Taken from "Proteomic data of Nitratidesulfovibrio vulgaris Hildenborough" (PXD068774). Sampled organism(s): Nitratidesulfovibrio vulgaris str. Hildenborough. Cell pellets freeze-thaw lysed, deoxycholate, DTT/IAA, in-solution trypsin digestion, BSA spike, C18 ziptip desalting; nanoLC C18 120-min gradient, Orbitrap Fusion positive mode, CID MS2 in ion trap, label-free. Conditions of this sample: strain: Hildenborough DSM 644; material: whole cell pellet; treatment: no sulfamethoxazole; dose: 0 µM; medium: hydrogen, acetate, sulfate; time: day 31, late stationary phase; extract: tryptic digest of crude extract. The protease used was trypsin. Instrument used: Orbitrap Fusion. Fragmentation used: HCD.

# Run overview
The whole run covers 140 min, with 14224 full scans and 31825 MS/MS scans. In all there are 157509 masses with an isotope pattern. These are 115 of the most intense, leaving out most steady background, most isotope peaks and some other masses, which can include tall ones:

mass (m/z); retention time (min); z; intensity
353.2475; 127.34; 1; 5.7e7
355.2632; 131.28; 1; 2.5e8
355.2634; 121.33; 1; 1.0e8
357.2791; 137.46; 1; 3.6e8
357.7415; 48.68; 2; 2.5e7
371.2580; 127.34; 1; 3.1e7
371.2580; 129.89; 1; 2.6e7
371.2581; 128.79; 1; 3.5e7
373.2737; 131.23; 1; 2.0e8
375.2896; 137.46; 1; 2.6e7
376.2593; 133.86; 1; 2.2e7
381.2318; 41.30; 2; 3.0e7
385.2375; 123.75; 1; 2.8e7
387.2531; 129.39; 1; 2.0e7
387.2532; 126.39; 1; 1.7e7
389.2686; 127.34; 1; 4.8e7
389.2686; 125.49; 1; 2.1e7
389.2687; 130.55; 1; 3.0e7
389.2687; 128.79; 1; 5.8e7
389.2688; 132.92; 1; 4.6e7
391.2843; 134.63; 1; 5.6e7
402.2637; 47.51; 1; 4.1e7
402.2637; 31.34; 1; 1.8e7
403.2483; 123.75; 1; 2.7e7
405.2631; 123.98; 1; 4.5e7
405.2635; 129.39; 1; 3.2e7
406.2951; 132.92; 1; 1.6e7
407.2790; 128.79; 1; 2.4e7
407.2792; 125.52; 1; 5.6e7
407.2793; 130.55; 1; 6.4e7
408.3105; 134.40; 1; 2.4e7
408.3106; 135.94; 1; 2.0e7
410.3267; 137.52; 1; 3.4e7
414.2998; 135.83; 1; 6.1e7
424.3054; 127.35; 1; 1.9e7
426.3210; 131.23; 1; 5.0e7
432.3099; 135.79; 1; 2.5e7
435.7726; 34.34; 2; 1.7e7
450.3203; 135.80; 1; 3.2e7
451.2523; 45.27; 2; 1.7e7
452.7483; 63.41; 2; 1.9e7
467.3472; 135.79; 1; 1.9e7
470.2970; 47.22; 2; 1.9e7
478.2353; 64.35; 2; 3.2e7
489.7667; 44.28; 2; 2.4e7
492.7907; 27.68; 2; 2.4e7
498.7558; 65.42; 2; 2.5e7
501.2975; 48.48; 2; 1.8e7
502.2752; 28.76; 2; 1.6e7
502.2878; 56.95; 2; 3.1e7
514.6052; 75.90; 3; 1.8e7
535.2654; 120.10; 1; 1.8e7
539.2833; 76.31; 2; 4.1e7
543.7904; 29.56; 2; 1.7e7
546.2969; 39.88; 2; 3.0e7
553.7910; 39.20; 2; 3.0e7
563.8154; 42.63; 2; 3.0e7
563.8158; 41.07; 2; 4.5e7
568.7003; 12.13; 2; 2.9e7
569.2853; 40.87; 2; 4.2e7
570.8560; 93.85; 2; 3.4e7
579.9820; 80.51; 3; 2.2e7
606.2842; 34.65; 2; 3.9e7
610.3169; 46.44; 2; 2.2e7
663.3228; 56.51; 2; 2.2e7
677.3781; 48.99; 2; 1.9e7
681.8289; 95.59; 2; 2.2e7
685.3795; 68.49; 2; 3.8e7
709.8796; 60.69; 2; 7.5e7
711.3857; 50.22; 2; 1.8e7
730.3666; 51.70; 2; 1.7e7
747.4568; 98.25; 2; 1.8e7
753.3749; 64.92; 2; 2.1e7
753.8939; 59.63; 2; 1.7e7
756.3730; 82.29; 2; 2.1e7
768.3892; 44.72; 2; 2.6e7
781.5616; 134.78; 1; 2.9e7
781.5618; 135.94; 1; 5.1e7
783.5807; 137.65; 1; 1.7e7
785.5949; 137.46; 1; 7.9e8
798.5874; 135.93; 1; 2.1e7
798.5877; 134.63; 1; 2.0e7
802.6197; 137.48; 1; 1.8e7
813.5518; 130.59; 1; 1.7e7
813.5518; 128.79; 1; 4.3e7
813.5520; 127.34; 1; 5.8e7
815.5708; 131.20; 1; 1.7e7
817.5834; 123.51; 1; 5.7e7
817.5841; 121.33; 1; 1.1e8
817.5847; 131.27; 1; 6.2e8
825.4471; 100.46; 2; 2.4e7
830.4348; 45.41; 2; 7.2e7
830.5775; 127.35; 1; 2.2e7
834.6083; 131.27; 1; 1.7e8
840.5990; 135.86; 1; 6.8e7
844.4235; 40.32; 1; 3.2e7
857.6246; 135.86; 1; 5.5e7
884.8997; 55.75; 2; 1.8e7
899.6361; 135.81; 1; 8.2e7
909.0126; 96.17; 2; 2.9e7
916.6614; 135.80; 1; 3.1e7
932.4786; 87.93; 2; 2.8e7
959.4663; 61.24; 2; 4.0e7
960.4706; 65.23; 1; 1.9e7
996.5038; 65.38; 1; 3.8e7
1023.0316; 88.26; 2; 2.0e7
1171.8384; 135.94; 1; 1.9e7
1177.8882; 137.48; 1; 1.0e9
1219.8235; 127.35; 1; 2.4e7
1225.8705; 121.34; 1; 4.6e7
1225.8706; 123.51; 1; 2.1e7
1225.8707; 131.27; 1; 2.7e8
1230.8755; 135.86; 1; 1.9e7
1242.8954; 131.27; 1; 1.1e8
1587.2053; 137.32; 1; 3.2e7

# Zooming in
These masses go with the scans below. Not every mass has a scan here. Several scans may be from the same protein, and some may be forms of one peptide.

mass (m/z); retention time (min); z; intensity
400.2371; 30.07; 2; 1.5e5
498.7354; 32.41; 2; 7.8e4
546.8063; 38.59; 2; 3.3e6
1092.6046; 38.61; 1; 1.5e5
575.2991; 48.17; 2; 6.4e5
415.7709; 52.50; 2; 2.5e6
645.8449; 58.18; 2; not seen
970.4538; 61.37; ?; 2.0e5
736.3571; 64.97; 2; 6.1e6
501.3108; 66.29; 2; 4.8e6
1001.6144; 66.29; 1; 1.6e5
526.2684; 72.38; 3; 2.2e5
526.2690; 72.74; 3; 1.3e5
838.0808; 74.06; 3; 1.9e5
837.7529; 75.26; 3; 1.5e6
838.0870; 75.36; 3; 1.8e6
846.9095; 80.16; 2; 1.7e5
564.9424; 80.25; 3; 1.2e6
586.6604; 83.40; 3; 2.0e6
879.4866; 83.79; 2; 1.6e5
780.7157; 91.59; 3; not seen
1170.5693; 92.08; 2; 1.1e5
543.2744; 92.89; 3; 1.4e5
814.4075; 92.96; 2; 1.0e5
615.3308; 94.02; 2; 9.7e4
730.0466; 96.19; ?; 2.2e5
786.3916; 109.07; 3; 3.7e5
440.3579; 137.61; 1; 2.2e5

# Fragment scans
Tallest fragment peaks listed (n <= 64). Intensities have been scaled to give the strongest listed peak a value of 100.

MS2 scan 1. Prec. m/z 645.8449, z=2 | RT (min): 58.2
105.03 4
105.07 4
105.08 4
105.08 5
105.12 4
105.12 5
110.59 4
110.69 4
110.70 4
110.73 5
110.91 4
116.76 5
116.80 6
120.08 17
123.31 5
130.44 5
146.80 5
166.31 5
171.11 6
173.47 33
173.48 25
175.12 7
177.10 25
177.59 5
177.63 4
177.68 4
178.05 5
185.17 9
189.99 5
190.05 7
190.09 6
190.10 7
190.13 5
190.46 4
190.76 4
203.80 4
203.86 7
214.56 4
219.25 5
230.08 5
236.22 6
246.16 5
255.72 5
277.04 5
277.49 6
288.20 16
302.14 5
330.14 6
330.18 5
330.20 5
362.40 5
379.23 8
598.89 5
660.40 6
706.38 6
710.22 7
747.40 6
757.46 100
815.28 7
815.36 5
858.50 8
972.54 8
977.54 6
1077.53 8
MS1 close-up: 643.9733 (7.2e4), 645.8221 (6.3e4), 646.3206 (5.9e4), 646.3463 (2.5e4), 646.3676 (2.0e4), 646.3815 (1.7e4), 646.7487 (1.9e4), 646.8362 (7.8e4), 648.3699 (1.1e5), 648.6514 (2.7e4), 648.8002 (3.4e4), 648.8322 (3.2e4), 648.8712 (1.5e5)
Fragment annotation: 175.12 y1, 246.16 y2, 660.40 y6, 757.46 y7, 379.23 y7^2+, 858.50 y8, 972.54 y9, 177.10 a2, 330.14 internal NNT, 120.08 imm. F
Shortlist:
1) GFNNTPTSLLAR (near certain)

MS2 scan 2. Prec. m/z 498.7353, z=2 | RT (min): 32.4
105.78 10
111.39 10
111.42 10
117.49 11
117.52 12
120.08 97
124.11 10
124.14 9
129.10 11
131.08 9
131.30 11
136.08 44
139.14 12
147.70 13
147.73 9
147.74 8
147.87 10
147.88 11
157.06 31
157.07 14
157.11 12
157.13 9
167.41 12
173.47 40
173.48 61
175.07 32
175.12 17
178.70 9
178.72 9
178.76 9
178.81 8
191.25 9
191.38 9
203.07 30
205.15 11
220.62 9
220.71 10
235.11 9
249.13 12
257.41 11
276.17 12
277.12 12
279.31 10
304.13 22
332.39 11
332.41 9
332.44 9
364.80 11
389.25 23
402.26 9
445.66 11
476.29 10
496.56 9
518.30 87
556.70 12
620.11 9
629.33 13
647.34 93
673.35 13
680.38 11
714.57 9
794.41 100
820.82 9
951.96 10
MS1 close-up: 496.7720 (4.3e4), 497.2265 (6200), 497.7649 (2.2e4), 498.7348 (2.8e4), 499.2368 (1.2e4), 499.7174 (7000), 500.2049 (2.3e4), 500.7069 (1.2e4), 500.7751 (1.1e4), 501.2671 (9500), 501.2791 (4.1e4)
Fragment annotation: 175.12 y1, 276.17 y2, 389.25 y3, 518.30 y4, 647.34 y5, 794.41 y6, 203.07 b2, 157.11 y1-H2O, 629.33 y5-H2O, 175.07 a2, 249.13 internal FE-CO, 277.12 internal FE, 120.08 imm. F
Shortlist:
1) SDFEEITR (near certain)

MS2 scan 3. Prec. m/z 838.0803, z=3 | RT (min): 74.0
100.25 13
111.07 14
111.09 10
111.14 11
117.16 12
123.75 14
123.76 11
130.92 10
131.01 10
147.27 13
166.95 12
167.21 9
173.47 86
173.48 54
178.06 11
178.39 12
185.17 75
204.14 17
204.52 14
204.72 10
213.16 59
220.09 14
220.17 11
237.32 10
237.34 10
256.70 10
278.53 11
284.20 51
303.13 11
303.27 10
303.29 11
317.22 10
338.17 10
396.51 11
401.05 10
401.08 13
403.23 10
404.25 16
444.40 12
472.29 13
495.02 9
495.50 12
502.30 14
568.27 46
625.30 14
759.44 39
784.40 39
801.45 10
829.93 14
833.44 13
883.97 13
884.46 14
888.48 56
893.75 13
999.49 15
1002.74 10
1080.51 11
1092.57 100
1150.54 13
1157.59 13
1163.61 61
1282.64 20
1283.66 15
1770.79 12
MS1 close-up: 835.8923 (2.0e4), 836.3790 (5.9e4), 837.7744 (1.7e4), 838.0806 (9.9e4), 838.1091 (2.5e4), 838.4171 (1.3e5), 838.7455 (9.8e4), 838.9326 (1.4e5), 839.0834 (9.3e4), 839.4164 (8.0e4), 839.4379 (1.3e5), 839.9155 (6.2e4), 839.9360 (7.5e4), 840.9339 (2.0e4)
Fragment annotation: 204.14 y2, 317.22 y3, 404.25 y4, 1282.64 y12, 833.44 y16^2+, 883.97 y17^2+, 999.49 y19^2+, 1150.54 y22^2+, 213.16 b2, 284.20 b3, 1092.57 y10-H2O, 185.17 a2
Shortlist:
1) VLAAC(cam)C(cam)ATVGQVGN(deam)VNHENISLGK (long shot)
2) VLAAC(cam)C(cam)ATVGQVGNVNHEN(deam)ISLGK (long shot)
3) VLAAC(cam)C(cam)ATVGQVGNVN(deam)HENISLGK (long shot)

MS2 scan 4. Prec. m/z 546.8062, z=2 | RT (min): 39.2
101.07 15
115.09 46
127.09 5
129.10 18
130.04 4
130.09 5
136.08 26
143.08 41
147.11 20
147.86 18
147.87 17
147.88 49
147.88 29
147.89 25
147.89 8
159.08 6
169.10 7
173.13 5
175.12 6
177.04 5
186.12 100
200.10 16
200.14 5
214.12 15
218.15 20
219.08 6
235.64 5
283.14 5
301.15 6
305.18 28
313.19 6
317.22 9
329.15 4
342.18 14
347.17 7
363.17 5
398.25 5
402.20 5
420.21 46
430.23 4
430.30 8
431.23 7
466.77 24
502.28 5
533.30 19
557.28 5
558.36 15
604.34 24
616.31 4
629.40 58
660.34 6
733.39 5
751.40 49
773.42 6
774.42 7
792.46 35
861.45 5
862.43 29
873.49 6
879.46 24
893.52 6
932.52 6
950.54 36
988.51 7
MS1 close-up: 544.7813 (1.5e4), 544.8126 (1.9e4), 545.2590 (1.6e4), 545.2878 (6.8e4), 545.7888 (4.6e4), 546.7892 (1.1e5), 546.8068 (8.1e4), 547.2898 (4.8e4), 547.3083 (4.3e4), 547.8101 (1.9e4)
Fragment annotation: 147.11 y1, 218.15 y2, 317.22 y3, 430.30 y4, 558.36 y5, 629.40 y6, 792.46 y7, 893.52 y8, 950.54 y9, 143.08 b2, 200.10 b3, 301.15 b4, 129.10 y1-H2O, 130.09 y1-NH3, 200.14 y2-H2O, 932.52 y9-H2O, 466.77 y9-H2O^2+, 502.28 y10-H2O^2+, 283.14 b4-H2O, 115.09 a2, 313.19 internal AQL, 363.17 internal YAQ, 101.07 imm. Q, 136.08 imm. Y
Shortlist:
1) AAGTYAQLVAK (near certain)

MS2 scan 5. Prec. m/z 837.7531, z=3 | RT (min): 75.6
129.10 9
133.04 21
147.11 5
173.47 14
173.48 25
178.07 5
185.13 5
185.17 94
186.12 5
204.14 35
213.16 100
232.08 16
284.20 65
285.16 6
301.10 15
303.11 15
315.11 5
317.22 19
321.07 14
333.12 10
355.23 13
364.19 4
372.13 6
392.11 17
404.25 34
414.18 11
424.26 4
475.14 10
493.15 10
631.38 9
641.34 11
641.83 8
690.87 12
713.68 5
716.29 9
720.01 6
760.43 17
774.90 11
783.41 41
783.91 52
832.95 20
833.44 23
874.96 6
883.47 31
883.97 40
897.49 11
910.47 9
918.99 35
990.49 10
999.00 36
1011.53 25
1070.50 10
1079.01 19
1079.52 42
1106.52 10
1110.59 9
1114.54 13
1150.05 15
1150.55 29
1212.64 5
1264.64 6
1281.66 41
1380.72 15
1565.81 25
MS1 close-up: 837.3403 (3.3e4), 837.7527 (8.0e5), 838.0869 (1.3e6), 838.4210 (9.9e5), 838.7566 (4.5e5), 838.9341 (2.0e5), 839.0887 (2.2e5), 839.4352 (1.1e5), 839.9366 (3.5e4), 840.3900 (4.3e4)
Fragment annotation: 147.11 y1, 204.14 y2, 317.22 y3, 404.25 y4, 631.38 y6, 760.43 y7, 897.49 y8, 1011.53 y9, 1110.59 y10, 1281.66 y12, 641.34 y12^2+, 1380.72 y13, 690.87 y13^2+, 1565.81 y15, 783.41 y15^2+, 832.95 y16^2+, 883.47 y17^2+, 918.99 y18^2+, 999.00 y19^2+, 1079.01 y20^2+, 1114.54 y21^2+, 1150.05 y22^2+, 213.16 b2, 284.20 b3, 355.23 b4, 129.10 y1-H2O, 186.12 y2-H2O, 1264.64 y12-NH3, 774.90 y15-NH3^2+, 874.96 y17-NH3^2+, 910.47 y18-NH3^2+, 990.49 y19-NH3^2+, 1070.50 y20-NH3^2+, 185.17 a2, 185.13 internal LA, 232.08 internal AC(cam), 285.16 internal VGQ, 303.11 internal AAC(cam), 315.11 internal C(cam)AT-H2O, 321.07 internal C(cam)C(cam), 333.12 internal C(cam)AT, 392.11 internal AC(cam)C(cam), 493.15 internal C(cam)C(cam)AT, 133.04 imm. C(cam), 783.91 y15^2+ M+1, 833.44 y16^2+ M+1, 883.97 y17^2+ M+1, 1079.52 y20^2+ M+1, 1150.55 y22^2+ M+1
Shortlist:
1) VLAAC(cam)C(cam)ATVGQVGNVNHENISLGK (near certain)

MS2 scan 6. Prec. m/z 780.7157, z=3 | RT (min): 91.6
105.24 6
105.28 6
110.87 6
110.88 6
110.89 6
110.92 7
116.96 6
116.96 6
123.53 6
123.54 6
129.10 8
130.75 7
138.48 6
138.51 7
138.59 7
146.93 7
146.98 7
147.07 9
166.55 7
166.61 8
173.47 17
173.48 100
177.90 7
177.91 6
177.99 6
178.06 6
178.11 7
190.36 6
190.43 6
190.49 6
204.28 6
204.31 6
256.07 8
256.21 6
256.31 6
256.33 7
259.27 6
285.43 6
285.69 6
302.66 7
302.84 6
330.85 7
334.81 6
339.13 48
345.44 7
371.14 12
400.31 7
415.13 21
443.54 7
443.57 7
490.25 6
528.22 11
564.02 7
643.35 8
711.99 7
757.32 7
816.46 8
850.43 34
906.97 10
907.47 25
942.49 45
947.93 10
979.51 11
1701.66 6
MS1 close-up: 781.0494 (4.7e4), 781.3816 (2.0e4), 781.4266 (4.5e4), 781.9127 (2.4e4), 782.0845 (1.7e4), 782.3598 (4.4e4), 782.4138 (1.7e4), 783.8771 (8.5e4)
Fragment annotation: 490.25 y4, 942.49 y9, 850.43 y17^2+, 906.97 y18^2+, 415.13 b4, 528.22 b5
Shortlist:
1) (pyro)-QGDMILSGEGADIKPGNALPMSR (toss-up)

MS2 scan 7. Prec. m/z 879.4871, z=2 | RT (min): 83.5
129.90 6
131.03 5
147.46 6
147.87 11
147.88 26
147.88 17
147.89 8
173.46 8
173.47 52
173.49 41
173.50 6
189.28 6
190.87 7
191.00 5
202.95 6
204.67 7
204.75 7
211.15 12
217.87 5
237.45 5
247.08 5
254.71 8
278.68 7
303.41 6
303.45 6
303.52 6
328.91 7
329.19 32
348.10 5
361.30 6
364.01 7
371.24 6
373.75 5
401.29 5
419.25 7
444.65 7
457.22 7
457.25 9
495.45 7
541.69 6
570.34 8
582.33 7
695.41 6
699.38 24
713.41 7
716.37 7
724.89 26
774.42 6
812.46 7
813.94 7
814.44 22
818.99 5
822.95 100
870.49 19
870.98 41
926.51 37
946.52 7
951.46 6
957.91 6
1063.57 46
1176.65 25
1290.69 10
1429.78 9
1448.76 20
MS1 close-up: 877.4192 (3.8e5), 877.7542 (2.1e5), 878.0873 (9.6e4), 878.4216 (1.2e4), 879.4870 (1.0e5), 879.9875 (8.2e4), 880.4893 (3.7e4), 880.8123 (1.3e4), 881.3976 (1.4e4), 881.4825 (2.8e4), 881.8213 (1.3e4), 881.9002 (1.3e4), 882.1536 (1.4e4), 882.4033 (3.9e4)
Fragment annotation: 329.19 y3, 457.25 y4, 570.34 y5, 699.38 y6, 812.46 y7, 926.51 y8, 1063.57 y9, 1176.65 y10, 1290.69 y11, 1448.76 y13, 724.89 y13^2+, 774.42 y14^2+, 822.95 y15^2+, 211.15 b2, 582.33 b6, 695.41 b7, 946.52 b9, 1429.78 b13, 716.37 y13-NH3^2+, 813.94 y15-H2O^2+, 814.44 y15-NH3^2+, 870.49 prec-H2O^2+, 870.98 prec-NH3^2+
Shortlist:
1) IPVGTNLHNIELQPGR (near certain)

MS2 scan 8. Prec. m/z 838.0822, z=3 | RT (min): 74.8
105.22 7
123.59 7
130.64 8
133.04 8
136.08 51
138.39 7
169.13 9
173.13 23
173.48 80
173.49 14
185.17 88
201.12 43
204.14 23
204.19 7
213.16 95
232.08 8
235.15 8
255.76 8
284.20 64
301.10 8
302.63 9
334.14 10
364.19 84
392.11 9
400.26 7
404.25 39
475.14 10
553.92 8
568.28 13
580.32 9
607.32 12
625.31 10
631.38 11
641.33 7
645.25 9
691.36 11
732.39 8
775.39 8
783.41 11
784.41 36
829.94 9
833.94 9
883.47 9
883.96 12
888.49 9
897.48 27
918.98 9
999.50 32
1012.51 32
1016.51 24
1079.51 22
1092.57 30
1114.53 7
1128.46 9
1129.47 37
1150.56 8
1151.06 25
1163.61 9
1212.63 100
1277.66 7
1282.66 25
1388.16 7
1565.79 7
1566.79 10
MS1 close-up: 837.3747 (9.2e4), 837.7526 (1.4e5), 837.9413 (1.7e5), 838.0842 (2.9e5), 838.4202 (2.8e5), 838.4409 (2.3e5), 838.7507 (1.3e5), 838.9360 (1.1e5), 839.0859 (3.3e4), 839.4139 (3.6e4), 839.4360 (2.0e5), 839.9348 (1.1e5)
Compared with scan 5, the neutral mass is about 0.99 Da heavier. Shared peaks include scan 5's b2, b3, y2, y4, y6 and y8. Moved by the same mass, divided by the ion's charge: scan 5's y9 to 1012.51, y12 to 1282.66, y13^2+ to 691.36, y15 to 1566.79, y17^2+ to 883.96.
Fragment annotation: 204.14 y2, 404.25 y4, 631.38 y6, 897.48 y8, 1012.51 y9, 1282.66 y12, 691.36 y13^2+, 1566.79 y15, 883.96 y17^2+, 999.50 y19^2+, 1079.51 y20^2+, 1150.56 y22^2+, 213.16 b2, 284.20 b3, 775.39 y15-NH3^2+, 1114.53 b11-NH3, 185.17 a2, 392.11 internal AC(cam)C(cam), 133.04 imm. C(cam)
Shortlist:
1) VLAAC(cam)C(cam)ATVGQVGNVN(deam)HENISLGK (near certain)

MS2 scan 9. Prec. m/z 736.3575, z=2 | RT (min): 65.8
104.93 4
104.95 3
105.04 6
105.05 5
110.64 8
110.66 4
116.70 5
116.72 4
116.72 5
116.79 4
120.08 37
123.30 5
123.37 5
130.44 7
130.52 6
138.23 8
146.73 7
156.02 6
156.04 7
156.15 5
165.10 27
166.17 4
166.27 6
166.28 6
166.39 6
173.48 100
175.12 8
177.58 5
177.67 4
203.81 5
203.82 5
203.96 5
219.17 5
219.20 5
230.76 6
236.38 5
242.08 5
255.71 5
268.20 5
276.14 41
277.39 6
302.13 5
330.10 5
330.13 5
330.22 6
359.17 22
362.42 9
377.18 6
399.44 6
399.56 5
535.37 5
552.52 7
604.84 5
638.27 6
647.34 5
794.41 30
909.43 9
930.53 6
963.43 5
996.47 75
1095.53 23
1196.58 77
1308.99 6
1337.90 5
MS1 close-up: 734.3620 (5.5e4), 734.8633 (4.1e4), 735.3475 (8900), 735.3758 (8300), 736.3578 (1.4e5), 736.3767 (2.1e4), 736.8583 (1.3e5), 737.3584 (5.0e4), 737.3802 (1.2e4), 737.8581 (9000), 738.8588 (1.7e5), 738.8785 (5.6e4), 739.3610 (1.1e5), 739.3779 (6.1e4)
Relative to scan 2, the neutral mass is about 475.24 Da heavier. The peaks in common include that scan's y1, y5 and y6.
Fragment annotation: 175.12 y1, 647.34 y5, 794.41 y6, 909.43 y7, 996.47 y8, 1095.53 y9, 1196.58 y10, 276.14 b2, 377.18 b3, 359.17 b3-H2O, 120.08 imm. F
Shortlist:
1) FQTVSDFEEITR (near certain)

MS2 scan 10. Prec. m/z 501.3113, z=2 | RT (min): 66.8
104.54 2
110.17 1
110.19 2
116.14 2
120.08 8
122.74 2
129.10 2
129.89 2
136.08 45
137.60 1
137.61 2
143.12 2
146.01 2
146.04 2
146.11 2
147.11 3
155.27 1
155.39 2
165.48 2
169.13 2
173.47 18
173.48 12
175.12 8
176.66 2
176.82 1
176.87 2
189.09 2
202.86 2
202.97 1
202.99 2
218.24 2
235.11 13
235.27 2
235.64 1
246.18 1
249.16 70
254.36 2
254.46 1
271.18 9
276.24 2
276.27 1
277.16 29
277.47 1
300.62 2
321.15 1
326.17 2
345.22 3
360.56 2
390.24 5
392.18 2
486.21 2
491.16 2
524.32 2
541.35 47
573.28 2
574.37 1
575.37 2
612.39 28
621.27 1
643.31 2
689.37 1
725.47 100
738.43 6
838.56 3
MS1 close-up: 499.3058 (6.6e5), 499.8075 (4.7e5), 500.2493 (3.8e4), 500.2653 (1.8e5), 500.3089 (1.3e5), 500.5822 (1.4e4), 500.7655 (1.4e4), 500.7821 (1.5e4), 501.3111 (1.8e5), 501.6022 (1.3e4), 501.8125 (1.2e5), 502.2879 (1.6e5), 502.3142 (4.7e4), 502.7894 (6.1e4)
Fragment annotation: 175.12 y1, 345.22 y3, 541.35 y5, 271.18 y5^2+, 612.39 y6, 725.47 y7, 838.56 y8, 277.16 b2, 390.24 b3, 524.32 y5-NH3, 249.16 a2, 136.08 imm. Y
Shortlist:
1) YILAPVGIR (near certain)

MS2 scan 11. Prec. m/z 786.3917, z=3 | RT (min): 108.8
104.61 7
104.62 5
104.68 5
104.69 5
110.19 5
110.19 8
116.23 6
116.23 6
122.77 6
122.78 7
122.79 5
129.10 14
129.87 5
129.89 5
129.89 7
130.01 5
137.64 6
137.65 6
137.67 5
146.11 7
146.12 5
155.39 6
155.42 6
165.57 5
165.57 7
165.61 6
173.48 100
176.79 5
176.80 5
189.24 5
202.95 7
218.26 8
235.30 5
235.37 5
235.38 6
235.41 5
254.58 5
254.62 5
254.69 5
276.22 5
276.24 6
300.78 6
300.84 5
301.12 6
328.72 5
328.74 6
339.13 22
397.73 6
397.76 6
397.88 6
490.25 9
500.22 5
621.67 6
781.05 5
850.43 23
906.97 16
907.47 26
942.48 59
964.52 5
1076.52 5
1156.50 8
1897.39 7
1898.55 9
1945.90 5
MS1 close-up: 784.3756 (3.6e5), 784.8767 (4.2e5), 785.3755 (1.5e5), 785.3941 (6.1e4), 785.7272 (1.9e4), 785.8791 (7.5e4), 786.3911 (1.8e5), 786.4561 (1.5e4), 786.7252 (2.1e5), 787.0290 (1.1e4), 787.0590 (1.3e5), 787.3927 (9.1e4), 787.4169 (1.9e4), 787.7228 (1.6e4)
Fragment annotation: 490.25 y4, 942.48 y9, 850.43 y17^2+, 906.97 y18^2+, 301.12 b3, 1156.50 b12-H2O, 907.47 y18^2+ M+1
Shortlist:
1) QGDMILSGEGADIKPGNALPMSR (toss-up)

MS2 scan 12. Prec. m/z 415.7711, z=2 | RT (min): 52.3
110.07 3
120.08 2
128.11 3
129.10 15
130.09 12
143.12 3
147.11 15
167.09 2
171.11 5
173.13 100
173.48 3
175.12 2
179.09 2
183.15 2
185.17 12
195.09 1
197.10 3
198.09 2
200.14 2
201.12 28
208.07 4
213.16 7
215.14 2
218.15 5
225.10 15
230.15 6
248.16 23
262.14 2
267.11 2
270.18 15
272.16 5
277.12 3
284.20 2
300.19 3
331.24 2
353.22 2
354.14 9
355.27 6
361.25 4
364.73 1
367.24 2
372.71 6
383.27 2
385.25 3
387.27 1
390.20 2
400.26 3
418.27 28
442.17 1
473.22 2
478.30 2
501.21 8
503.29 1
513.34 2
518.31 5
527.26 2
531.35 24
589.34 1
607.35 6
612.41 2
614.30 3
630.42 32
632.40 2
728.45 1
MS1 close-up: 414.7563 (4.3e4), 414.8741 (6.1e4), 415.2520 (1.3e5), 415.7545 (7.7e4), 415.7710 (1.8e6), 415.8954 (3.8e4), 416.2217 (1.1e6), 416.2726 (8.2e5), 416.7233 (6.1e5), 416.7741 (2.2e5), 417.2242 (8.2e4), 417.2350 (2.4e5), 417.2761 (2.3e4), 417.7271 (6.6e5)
Fragment annotation: 147.11 y1, 248.16 y2, 361.25 y3, 418.27 y4, 531.35 y5, 630.42 y6, 201.12 b2, 300.19 b3, 129.10 y1-H2O, 130.09 y1-NH3, 230.15 y2-H2O, 400.26 y4-H2O, 513.34 y5-H2O, 612.41 y6-H2O, 173.13 a2, 143.12 internal IG-CO, 171.11 internal IG, 185.17 internal LV-CO, 213.16 internal LV, 215.14 internal LT, 270.18 internal VIG, 272.16 internal GLT, 284.20 internal IGL, 383.27 internal LVIG, 385.25 internal IGLT
Shortlist:
1) SLVIGLTK (near certain)

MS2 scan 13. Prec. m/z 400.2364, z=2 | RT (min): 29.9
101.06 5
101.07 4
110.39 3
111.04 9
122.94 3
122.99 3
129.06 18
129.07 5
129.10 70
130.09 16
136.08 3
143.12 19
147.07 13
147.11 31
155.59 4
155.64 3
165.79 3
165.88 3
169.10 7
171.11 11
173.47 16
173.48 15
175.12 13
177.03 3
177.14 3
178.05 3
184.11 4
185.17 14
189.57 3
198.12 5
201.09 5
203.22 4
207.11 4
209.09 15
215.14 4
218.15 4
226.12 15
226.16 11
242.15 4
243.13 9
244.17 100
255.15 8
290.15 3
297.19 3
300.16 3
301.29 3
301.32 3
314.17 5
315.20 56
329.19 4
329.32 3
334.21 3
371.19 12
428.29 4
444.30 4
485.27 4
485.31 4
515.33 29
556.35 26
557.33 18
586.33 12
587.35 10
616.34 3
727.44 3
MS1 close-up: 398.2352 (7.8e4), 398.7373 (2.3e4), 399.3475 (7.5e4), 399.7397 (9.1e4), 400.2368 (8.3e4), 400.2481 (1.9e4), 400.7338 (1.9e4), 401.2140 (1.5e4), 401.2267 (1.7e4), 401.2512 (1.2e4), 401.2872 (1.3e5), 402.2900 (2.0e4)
Fragment annotation: 147.11 y1, 218.15 y2, 315.20 y3, 428.29 y4, 485.31 y5, 556.35 y6, 485.27 b5, 129.10 y1-H2O, 130.09 y1-NH3, 297.19 y3-H2O, 334.21 y7-NH3^2+, 226.12 b2-H2O
Shortlist:
1) DKAGIPAK (near certain)
Apparently also in the isolation window: AGIEAIPK (2+, m/z 399.74): 129.07 b2, 242.15 b3, 244.17 y2, 371.19 b4, 557.33 y5, 727.44 y7

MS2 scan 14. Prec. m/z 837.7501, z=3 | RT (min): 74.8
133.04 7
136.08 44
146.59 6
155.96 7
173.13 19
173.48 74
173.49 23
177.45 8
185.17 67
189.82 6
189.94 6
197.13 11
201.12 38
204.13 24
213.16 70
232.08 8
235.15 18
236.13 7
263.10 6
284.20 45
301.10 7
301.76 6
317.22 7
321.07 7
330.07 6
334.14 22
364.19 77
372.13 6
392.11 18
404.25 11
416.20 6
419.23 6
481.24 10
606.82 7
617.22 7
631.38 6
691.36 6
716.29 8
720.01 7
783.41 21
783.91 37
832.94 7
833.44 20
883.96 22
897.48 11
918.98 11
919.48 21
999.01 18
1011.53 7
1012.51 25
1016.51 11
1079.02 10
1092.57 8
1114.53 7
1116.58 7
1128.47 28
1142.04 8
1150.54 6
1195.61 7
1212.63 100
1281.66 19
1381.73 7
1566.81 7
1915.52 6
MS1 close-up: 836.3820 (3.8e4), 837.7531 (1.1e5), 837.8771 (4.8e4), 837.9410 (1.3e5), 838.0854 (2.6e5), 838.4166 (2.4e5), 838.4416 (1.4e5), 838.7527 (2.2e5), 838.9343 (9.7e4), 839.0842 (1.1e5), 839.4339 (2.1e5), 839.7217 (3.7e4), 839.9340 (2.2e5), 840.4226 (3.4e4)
Same precursor as scan 5. Recurring here: that scan's y9, y12, y15^2+, y16^2+, y18^2+, y19^2+, y20^2+ and y21^2+.
Fragment annotation: 204.13 y2, 317.22 y3, 404.25 y4, 631.38 y6, 897.48 y8, 1011.53 y9, 1281.66 y12, 783.41 y15^2+, 832.94 y16^2+, 918.98 y18^2+, 999.01 y19^2+, 1079.02 y20^2+, 1114.53 y21^2+, 213.16 b2, 284.20 b3, 1092.57 y10-H2O, 185.17 a2, 392.11 internal AC(cam)C(cam), 416.20 internal LAAC(cam), 133.04 imm. C(cam), 783.91 y15^2+ M+1, 919.48 y18^2+ M+1
Shortlist:
1) VLAAC(cam)C(cam)ATVGQVGNVNHENISLGK (near certain)

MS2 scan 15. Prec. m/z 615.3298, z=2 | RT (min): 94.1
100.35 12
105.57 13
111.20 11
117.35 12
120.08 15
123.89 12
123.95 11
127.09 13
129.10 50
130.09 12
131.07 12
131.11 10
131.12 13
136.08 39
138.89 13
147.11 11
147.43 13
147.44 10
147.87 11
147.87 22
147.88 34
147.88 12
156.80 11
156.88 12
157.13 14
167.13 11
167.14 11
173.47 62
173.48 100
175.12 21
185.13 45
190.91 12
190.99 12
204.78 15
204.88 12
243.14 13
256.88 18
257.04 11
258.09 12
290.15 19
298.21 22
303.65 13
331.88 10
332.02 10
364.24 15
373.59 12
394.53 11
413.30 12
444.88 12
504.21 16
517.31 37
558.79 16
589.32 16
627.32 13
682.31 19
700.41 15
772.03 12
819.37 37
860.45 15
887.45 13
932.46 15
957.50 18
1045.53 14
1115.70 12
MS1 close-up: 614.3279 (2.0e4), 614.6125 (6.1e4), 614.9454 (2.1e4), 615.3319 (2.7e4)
Fragment annotation: 147.11 y1, 682.31 y6, 819.37 y7, 932.46 y8, 1045.53 y9, 558.79 y10^2+, 185.13 b2, 298.21 b3, 129.10 y1-H2O, 130.09 y1-NH3, 157.13 a2, 364.24 internal LLH, 136.08 imm. Y
Shortlist:
1) IALLHYADGEK (near certain)

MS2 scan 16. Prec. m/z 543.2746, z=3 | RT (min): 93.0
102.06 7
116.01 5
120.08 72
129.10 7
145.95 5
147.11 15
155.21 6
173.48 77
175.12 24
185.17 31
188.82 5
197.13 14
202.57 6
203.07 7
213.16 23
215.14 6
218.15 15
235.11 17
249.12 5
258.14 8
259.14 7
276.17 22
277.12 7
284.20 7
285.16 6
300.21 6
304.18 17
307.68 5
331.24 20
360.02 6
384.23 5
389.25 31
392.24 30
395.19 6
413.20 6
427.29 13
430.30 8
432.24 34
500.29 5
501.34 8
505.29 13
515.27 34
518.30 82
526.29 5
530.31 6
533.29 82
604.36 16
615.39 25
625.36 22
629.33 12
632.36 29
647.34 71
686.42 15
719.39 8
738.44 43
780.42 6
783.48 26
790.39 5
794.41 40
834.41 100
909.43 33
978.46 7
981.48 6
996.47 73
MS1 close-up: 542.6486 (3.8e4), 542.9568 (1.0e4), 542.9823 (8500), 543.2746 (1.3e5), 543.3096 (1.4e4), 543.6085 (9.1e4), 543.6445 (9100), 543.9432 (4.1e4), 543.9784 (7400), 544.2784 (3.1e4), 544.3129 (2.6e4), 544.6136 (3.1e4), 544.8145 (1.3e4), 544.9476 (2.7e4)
Against scan 9, the neutral mass is about 156.10 Da heavier. Shared peaks include scan 9's y1, y5, y6, y7 and y8. Shifted by that mass: that scan's b2 to 432.24 (b3 here), b3 to 533.29 (b4 here).
Fragment annotation: 175.12 y1, 276.17 y2, 389.25 y3, 518.30 y4, 647.34 y5, 794.41 y6, 909.43 y7, 996.47 y8, 304.18 b2, 432.24 b3, 533.29 b4, 632.36 b5, 719.39 b6, 834.41 b7, 981.48 b8, 259.14 y2-NH3, 500.29 y4-H2O, 629.33 y5-H2O, 978.46 y8-H2O, 515.27 b4-H2O, 258.14 b4-H2O^2+, 307.68 b5-H2O^2+, 505.29 a4, 604.36 a5, 197.13 internal IT-H2O, 203.07 internal SD, 215.14 internal IT, 249.12 internal FE-CO, 277.12 internal FE, 102.06 imm. E, 120.08 imm. F
Shortlist:
1) RFQTVSDFEEITR (near certain)

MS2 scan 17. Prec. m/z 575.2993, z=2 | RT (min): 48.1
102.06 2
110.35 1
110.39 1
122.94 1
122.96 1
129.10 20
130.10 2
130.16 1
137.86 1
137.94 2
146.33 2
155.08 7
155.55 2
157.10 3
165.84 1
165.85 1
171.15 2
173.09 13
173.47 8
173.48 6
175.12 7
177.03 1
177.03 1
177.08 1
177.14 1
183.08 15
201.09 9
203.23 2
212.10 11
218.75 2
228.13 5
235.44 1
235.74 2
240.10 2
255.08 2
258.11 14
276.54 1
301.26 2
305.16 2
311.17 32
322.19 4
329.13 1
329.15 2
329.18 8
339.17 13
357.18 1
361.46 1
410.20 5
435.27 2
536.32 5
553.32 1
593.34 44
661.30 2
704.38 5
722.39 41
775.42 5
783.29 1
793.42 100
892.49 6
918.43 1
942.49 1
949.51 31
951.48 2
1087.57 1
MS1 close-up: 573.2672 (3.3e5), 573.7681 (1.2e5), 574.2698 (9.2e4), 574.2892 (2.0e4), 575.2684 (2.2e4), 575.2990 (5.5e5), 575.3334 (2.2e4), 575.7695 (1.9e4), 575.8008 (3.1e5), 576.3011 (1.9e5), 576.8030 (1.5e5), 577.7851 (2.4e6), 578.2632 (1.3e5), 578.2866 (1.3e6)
Fragment annotation: 175.12 y1, 322.19 y2, 435.27 y3, 536.32 y4, 593.34 y5, 722.39 y6, 793.42 y7, 892.49 y8, 949.51 y9, 201.09 b2, 258.11 b3, 357.18 b4, 305.16 y2-NH3, 704.38 y6-H2O, 775.42 y7-H2O, 183.08 b2-H2O, 240.10 b3-H2O, 339.17 b4-H2O, 410.20 b5-H2O, 102.06 a1, 173.09 a2, 329.18 a4, 129.10 internal GV-CO, 157.10 internal GV, 228.13 internal AGV
Shortlist:
1) EAGVAEGTIFR (near certain)

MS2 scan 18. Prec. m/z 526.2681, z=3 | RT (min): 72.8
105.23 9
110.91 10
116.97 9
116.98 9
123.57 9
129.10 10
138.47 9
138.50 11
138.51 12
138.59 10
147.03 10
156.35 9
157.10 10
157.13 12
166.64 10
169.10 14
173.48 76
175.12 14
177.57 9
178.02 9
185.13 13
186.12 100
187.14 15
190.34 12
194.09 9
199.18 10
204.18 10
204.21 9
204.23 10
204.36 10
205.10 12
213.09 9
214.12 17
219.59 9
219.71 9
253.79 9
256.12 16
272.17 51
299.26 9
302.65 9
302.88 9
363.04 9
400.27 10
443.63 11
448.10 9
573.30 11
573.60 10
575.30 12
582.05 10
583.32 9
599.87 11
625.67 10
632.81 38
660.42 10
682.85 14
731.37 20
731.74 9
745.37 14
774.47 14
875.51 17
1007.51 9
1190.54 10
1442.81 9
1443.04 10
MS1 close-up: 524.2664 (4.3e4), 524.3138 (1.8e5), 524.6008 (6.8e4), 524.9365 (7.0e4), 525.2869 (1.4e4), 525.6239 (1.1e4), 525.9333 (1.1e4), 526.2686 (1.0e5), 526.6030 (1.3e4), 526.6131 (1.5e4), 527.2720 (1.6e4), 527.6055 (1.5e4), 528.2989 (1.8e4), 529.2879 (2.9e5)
Fragment annotation: 175.12 y1, 272.17 y2, 400.27 y3, 660.42 y5, 774.47 y6, 875.51 y7, 575.30 y9^2+, 632.81 y10^2+, 214.12 b2, 186.12 a2
Shortlist:
1) NVVDNC(cam)TNFLKPR (near certain)

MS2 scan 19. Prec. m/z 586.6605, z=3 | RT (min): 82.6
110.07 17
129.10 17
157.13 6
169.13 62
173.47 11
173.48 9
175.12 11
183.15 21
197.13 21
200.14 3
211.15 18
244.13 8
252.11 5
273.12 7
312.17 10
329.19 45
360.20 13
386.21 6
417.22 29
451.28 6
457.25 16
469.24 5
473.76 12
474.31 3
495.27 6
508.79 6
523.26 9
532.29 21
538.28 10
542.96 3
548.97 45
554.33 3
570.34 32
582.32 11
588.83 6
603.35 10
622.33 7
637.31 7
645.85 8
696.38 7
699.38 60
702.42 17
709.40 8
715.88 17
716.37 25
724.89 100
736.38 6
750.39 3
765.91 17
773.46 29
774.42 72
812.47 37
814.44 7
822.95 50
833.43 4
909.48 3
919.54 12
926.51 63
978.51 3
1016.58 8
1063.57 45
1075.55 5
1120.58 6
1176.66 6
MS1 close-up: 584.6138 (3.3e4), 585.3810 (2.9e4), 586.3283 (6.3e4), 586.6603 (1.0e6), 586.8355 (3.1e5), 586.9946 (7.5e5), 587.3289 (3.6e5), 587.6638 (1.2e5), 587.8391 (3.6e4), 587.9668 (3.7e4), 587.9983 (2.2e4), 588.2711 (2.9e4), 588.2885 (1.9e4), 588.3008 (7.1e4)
The same neutral mass as scan 7, in a different charge state. The peaks in common include that scan's y6, y7, y8, y9, y10, y13^2+, y14^2+ and y15^2+.
Fragment annotation: 175.12 y1, 329.19 y3, 457.25 y4, 570.34 y5, 699.38 y6, 812.47 y7, 926.51 y8, 1063.57 y9, 532.29 y9^2+, 1176.66 y10, 588.83 y10^2+, 645.85 y11^2+, 696.38 y12^2+, 724.89 y13^2+, 774.42 y14^2+, 822.95 y15^2+, 548.97 y15^3+, 211.15 b2, 582.32 b6, 473.76 b9^2+, 312.17 y3-NH3, 909.48 y8-NH3, 715.88 y13-H2O^2+, 716.37 y13-NH3^2+, 765.91 y14-NH3^2+, 183.15 a2, 554.33 a6, 169.13 internal PV-CO, 197.13 internal PV, 252.11 internal HN, 273.12 internal GTN, 386.21 internal GTNL, 469.24 internal PVGTN, 110.07 imm. H
Shortlist:
1) IPVGTNLHNIELQPGR (near certain)

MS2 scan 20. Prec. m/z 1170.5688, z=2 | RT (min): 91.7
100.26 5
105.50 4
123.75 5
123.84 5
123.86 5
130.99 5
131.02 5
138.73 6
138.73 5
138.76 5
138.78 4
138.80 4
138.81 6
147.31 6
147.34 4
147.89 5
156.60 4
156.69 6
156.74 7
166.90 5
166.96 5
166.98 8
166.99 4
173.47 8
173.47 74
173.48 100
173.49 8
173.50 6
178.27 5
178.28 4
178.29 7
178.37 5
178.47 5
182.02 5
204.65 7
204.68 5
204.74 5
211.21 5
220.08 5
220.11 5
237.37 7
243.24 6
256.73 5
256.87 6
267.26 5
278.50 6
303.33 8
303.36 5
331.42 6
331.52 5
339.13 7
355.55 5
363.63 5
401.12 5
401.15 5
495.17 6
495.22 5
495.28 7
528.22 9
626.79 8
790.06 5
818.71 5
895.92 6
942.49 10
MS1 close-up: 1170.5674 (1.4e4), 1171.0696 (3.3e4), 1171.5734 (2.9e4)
Fragment annotation: 942.49 y9, 528.22 b5
Shortlist:
1) (pyro)-QGDMILSGEGADIKPGNALPMSR (toss-up)

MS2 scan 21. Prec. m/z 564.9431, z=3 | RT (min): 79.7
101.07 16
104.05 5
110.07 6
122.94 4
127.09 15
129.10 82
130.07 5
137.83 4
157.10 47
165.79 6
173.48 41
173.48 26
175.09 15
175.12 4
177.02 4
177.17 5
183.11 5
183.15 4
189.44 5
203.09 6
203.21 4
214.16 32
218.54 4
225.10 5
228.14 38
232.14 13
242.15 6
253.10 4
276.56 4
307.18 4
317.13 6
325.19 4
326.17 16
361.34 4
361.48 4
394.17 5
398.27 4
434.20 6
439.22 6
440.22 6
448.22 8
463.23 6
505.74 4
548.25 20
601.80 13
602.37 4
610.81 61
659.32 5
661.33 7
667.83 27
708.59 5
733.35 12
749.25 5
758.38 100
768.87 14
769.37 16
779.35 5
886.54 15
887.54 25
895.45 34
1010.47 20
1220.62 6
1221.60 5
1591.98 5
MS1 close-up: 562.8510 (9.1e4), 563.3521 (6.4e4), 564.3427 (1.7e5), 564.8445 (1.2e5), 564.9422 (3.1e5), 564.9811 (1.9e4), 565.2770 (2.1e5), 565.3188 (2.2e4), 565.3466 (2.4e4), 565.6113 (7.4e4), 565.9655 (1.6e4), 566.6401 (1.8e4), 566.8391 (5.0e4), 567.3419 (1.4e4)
Fragment annotation: 175.12 y1, 232.14 y2, 758.38 y8, 895.45 y9, 448.22 y9^2+, 1010.47 y10, 505.74 y10^2+, 1220.62 y12, 610.81 y12^2+, 667.83 y13^2+, 733.35 y14^2+, 768.87 y15^2+, 157.10 b2, 228.14 b3, 439.22 y9-H2O^2+, 601.80 y12-H2O^2+, 659.32 y13-NH3^2+, 129.10 a2, 175.09 internal AM-CO, 203.09 internal AM, 225.10 internal DH-CO, 253.10 internal DH, 317.13 internal AMN, 325.19 internal NPI, 326.17 internal PID, 440.22 internal NPID, 463.23 internal PIDH, 104.05 imm. M, 110.07 imm. H, 769.37 y15^2+ M+1
Shortlist:
1) GVAMNPIDHP(ox)LGGGEGR (very likely)

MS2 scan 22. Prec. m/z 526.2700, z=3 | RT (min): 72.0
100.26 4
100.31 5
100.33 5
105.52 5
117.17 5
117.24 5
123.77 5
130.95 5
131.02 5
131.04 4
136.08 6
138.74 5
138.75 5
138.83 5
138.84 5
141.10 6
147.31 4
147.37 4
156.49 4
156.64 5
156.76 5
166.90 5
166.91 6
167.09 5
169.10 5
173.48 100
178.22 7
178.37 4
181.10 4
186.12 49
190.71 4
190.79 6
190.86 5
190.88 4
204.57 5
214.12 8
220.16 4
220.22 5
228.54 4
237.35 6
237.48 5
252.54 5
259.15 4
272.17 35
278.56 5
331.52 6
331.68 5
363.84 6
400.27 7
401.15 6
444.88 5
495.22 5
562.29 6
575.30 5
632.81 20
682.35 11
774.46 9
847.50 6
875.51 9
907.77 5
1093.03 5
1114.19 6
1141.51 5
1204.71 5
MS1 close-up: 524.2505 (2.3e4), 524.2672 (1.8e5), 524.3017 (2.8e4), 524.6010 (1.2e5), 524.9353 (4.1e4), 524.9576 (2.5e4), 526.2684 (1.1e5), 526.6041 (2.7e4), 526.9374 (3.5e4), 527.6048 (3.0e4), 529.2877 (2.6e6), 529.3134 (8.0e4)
Same precursor as scan 18. Recurring here: scan 18's b2, y2, y3, y6, y7, y9^2+ and y10^2+.
Fragment annotation: 272.17 y2, 400.27 y3, 774.46 y6, 875.51 y7, 575.30 y9^2+, 632.81 y10^2+, 682.35 y11^2+, 214.12 b2, 186.12 a2
Shortlist:
1) NVVDNC(cam)TNFLKPR (near certain)

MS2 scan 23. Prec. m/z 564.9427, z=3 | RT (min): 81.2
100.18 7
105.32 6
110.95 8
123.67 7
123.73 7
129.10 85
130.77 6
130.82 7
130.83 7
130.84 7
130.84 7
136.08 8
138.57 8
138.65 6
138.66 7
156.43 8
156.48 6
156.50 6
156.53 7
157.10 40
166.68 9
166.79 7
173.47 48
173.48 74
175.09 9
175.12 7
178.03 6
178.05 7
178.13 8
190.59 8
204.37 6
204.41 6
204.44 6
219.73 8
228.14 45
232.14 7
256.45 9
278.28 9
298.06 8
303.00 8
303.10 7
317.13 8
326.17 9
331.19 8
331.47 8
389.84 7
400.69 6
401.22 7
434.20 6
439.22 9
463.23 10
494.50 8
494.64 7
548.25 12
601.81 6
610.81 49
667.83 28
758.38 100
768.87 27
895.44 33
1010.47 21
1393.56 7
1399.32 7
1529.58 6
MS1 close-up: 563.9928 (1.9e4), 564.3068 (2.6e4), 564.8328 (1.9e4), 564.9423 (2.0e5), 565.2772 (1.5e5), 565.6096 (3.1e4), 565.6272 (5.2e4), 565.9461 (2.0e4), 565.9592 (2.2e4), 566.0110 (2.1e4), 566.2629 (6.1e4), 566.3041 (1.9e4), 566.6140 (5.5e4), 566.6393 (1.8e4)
Same precursor as scan 21, but 2 min later. Recurring here: scan 21's y1, y2, y8, y9, y10, y12^2+, y13^2+ and y15^2+.
Fragment annotation: 175.12 y1, 232.14 y2, 758.38 y8, 895.44 y9, 1010.47 y10, 610.81 y12^2+, 667.83 y13^2+, 768.87 y15^2+, 157.10 b2, 228.14 b3, 439.22 y9-H2O^2+, 129.10 a2, 317.13 internal AMN, 326.17 internal PID, 463.23 internal PIDH
Shortlist:
1) GVAMNPIDHP(ox)LGGGEGR (very likely)

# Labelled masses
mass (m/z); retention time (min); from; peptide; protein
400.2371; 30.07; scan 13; DKAGIPAK; rplB
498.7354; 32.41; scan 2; SDFEEITR; rplB
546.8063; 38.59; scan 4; AAGTYAQLVAK; rplB
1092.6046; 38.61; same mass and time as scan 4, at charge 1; AAGTYAQLVAK; rplB
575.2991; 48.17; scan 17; EAGVAEGTIFR; Transcriptional regulator, TetR family (Q728M1)
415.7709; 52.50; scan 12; SLVIGLTK; rplB
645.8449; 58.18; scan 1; GFNNTPTSLLAR; Transcriptional regulator, TetR family (Q728M1)
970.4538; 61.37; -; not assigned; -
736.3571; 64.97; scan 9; FQTVSDFEEITR; rplB
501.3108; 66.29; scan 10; YILAPVGIR; rplB
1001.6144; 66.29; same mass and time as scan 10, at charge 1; YILAPVGIR; rplB
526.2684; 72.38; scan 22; NVVDNC(cam)TNFLKPR; Transcriptional regulator, TetR family (Q728M1)
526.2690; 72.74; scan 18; NVVDNC(cam)TNFLKPR; Transcriptional regulator, TetR family (Q728M1)
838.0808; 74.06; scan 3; VLAAC(cam)C(cam)ATVGQVGN(deam)VNHENISLGK (site uncertain); rplB
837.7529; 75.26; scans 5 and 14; VLAAC(cam)C(cam)ATVGQVGNVNHENISLGK; rplB
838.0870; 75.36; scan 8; VLAAC(cam)C(cam)ATVGQVGNVN(deam)HENISLGK; rplB
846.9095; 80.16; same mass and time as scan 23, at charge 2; GVAMNPIDHP(ox)LGGGEGR; rplB
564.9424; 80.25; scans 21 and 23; GVAMNPIDHP(ox)LGGGEGR; rplB
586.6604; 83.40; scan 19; IPVGTNLHNIELQPGR; rplB
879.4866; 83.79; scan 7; IPVGTNLHNIELQPGR; rplB
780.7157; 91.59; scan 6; (pyro)-QGDMILSGEGADIKPGNALPMSR (uncertain); rplB, if the peptide is right
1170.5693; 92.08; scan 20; (pyro)-QGDMILSGEGADIKPGNALPMSR (uncertain); rplB, if the peptide is right
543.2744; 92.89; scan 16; RFQTVSDFEEITR; rplB
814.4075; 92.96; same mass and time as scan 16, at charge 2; RFQTVSDFEEITR; rplB
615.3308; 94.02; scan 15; IALLHYADGEK; rplB
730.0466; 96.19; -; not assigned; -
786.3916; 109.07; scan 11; QGDMILSGEGADIKPGNALPMSR (uncertain); rplB, if the peptide is right
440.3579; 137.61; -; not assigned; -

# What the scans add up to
- Scans 1, 17, 18 and 22: 3 peptides of Transcriptional regulator, TetR family (DVU_2582, Q728M1). These scans cover residues 18-40 and 182-194 of its 195 residues.
- Scans 2, 3, 4, 5, 7, 8, 9, 10, 12, 13, 14, 15, 16, 19, 21 and 23: 11 peptides of Large ribosomal subunit protein uL2 (rplB, Q72CH7). These scans cover residues 14-26, 32-39, 70-77, 91-101, 103-111, 135-150, 157-167, 184-207 and 222-238 of its 276 residues. Scans 6, 11 and 20 may belong here too.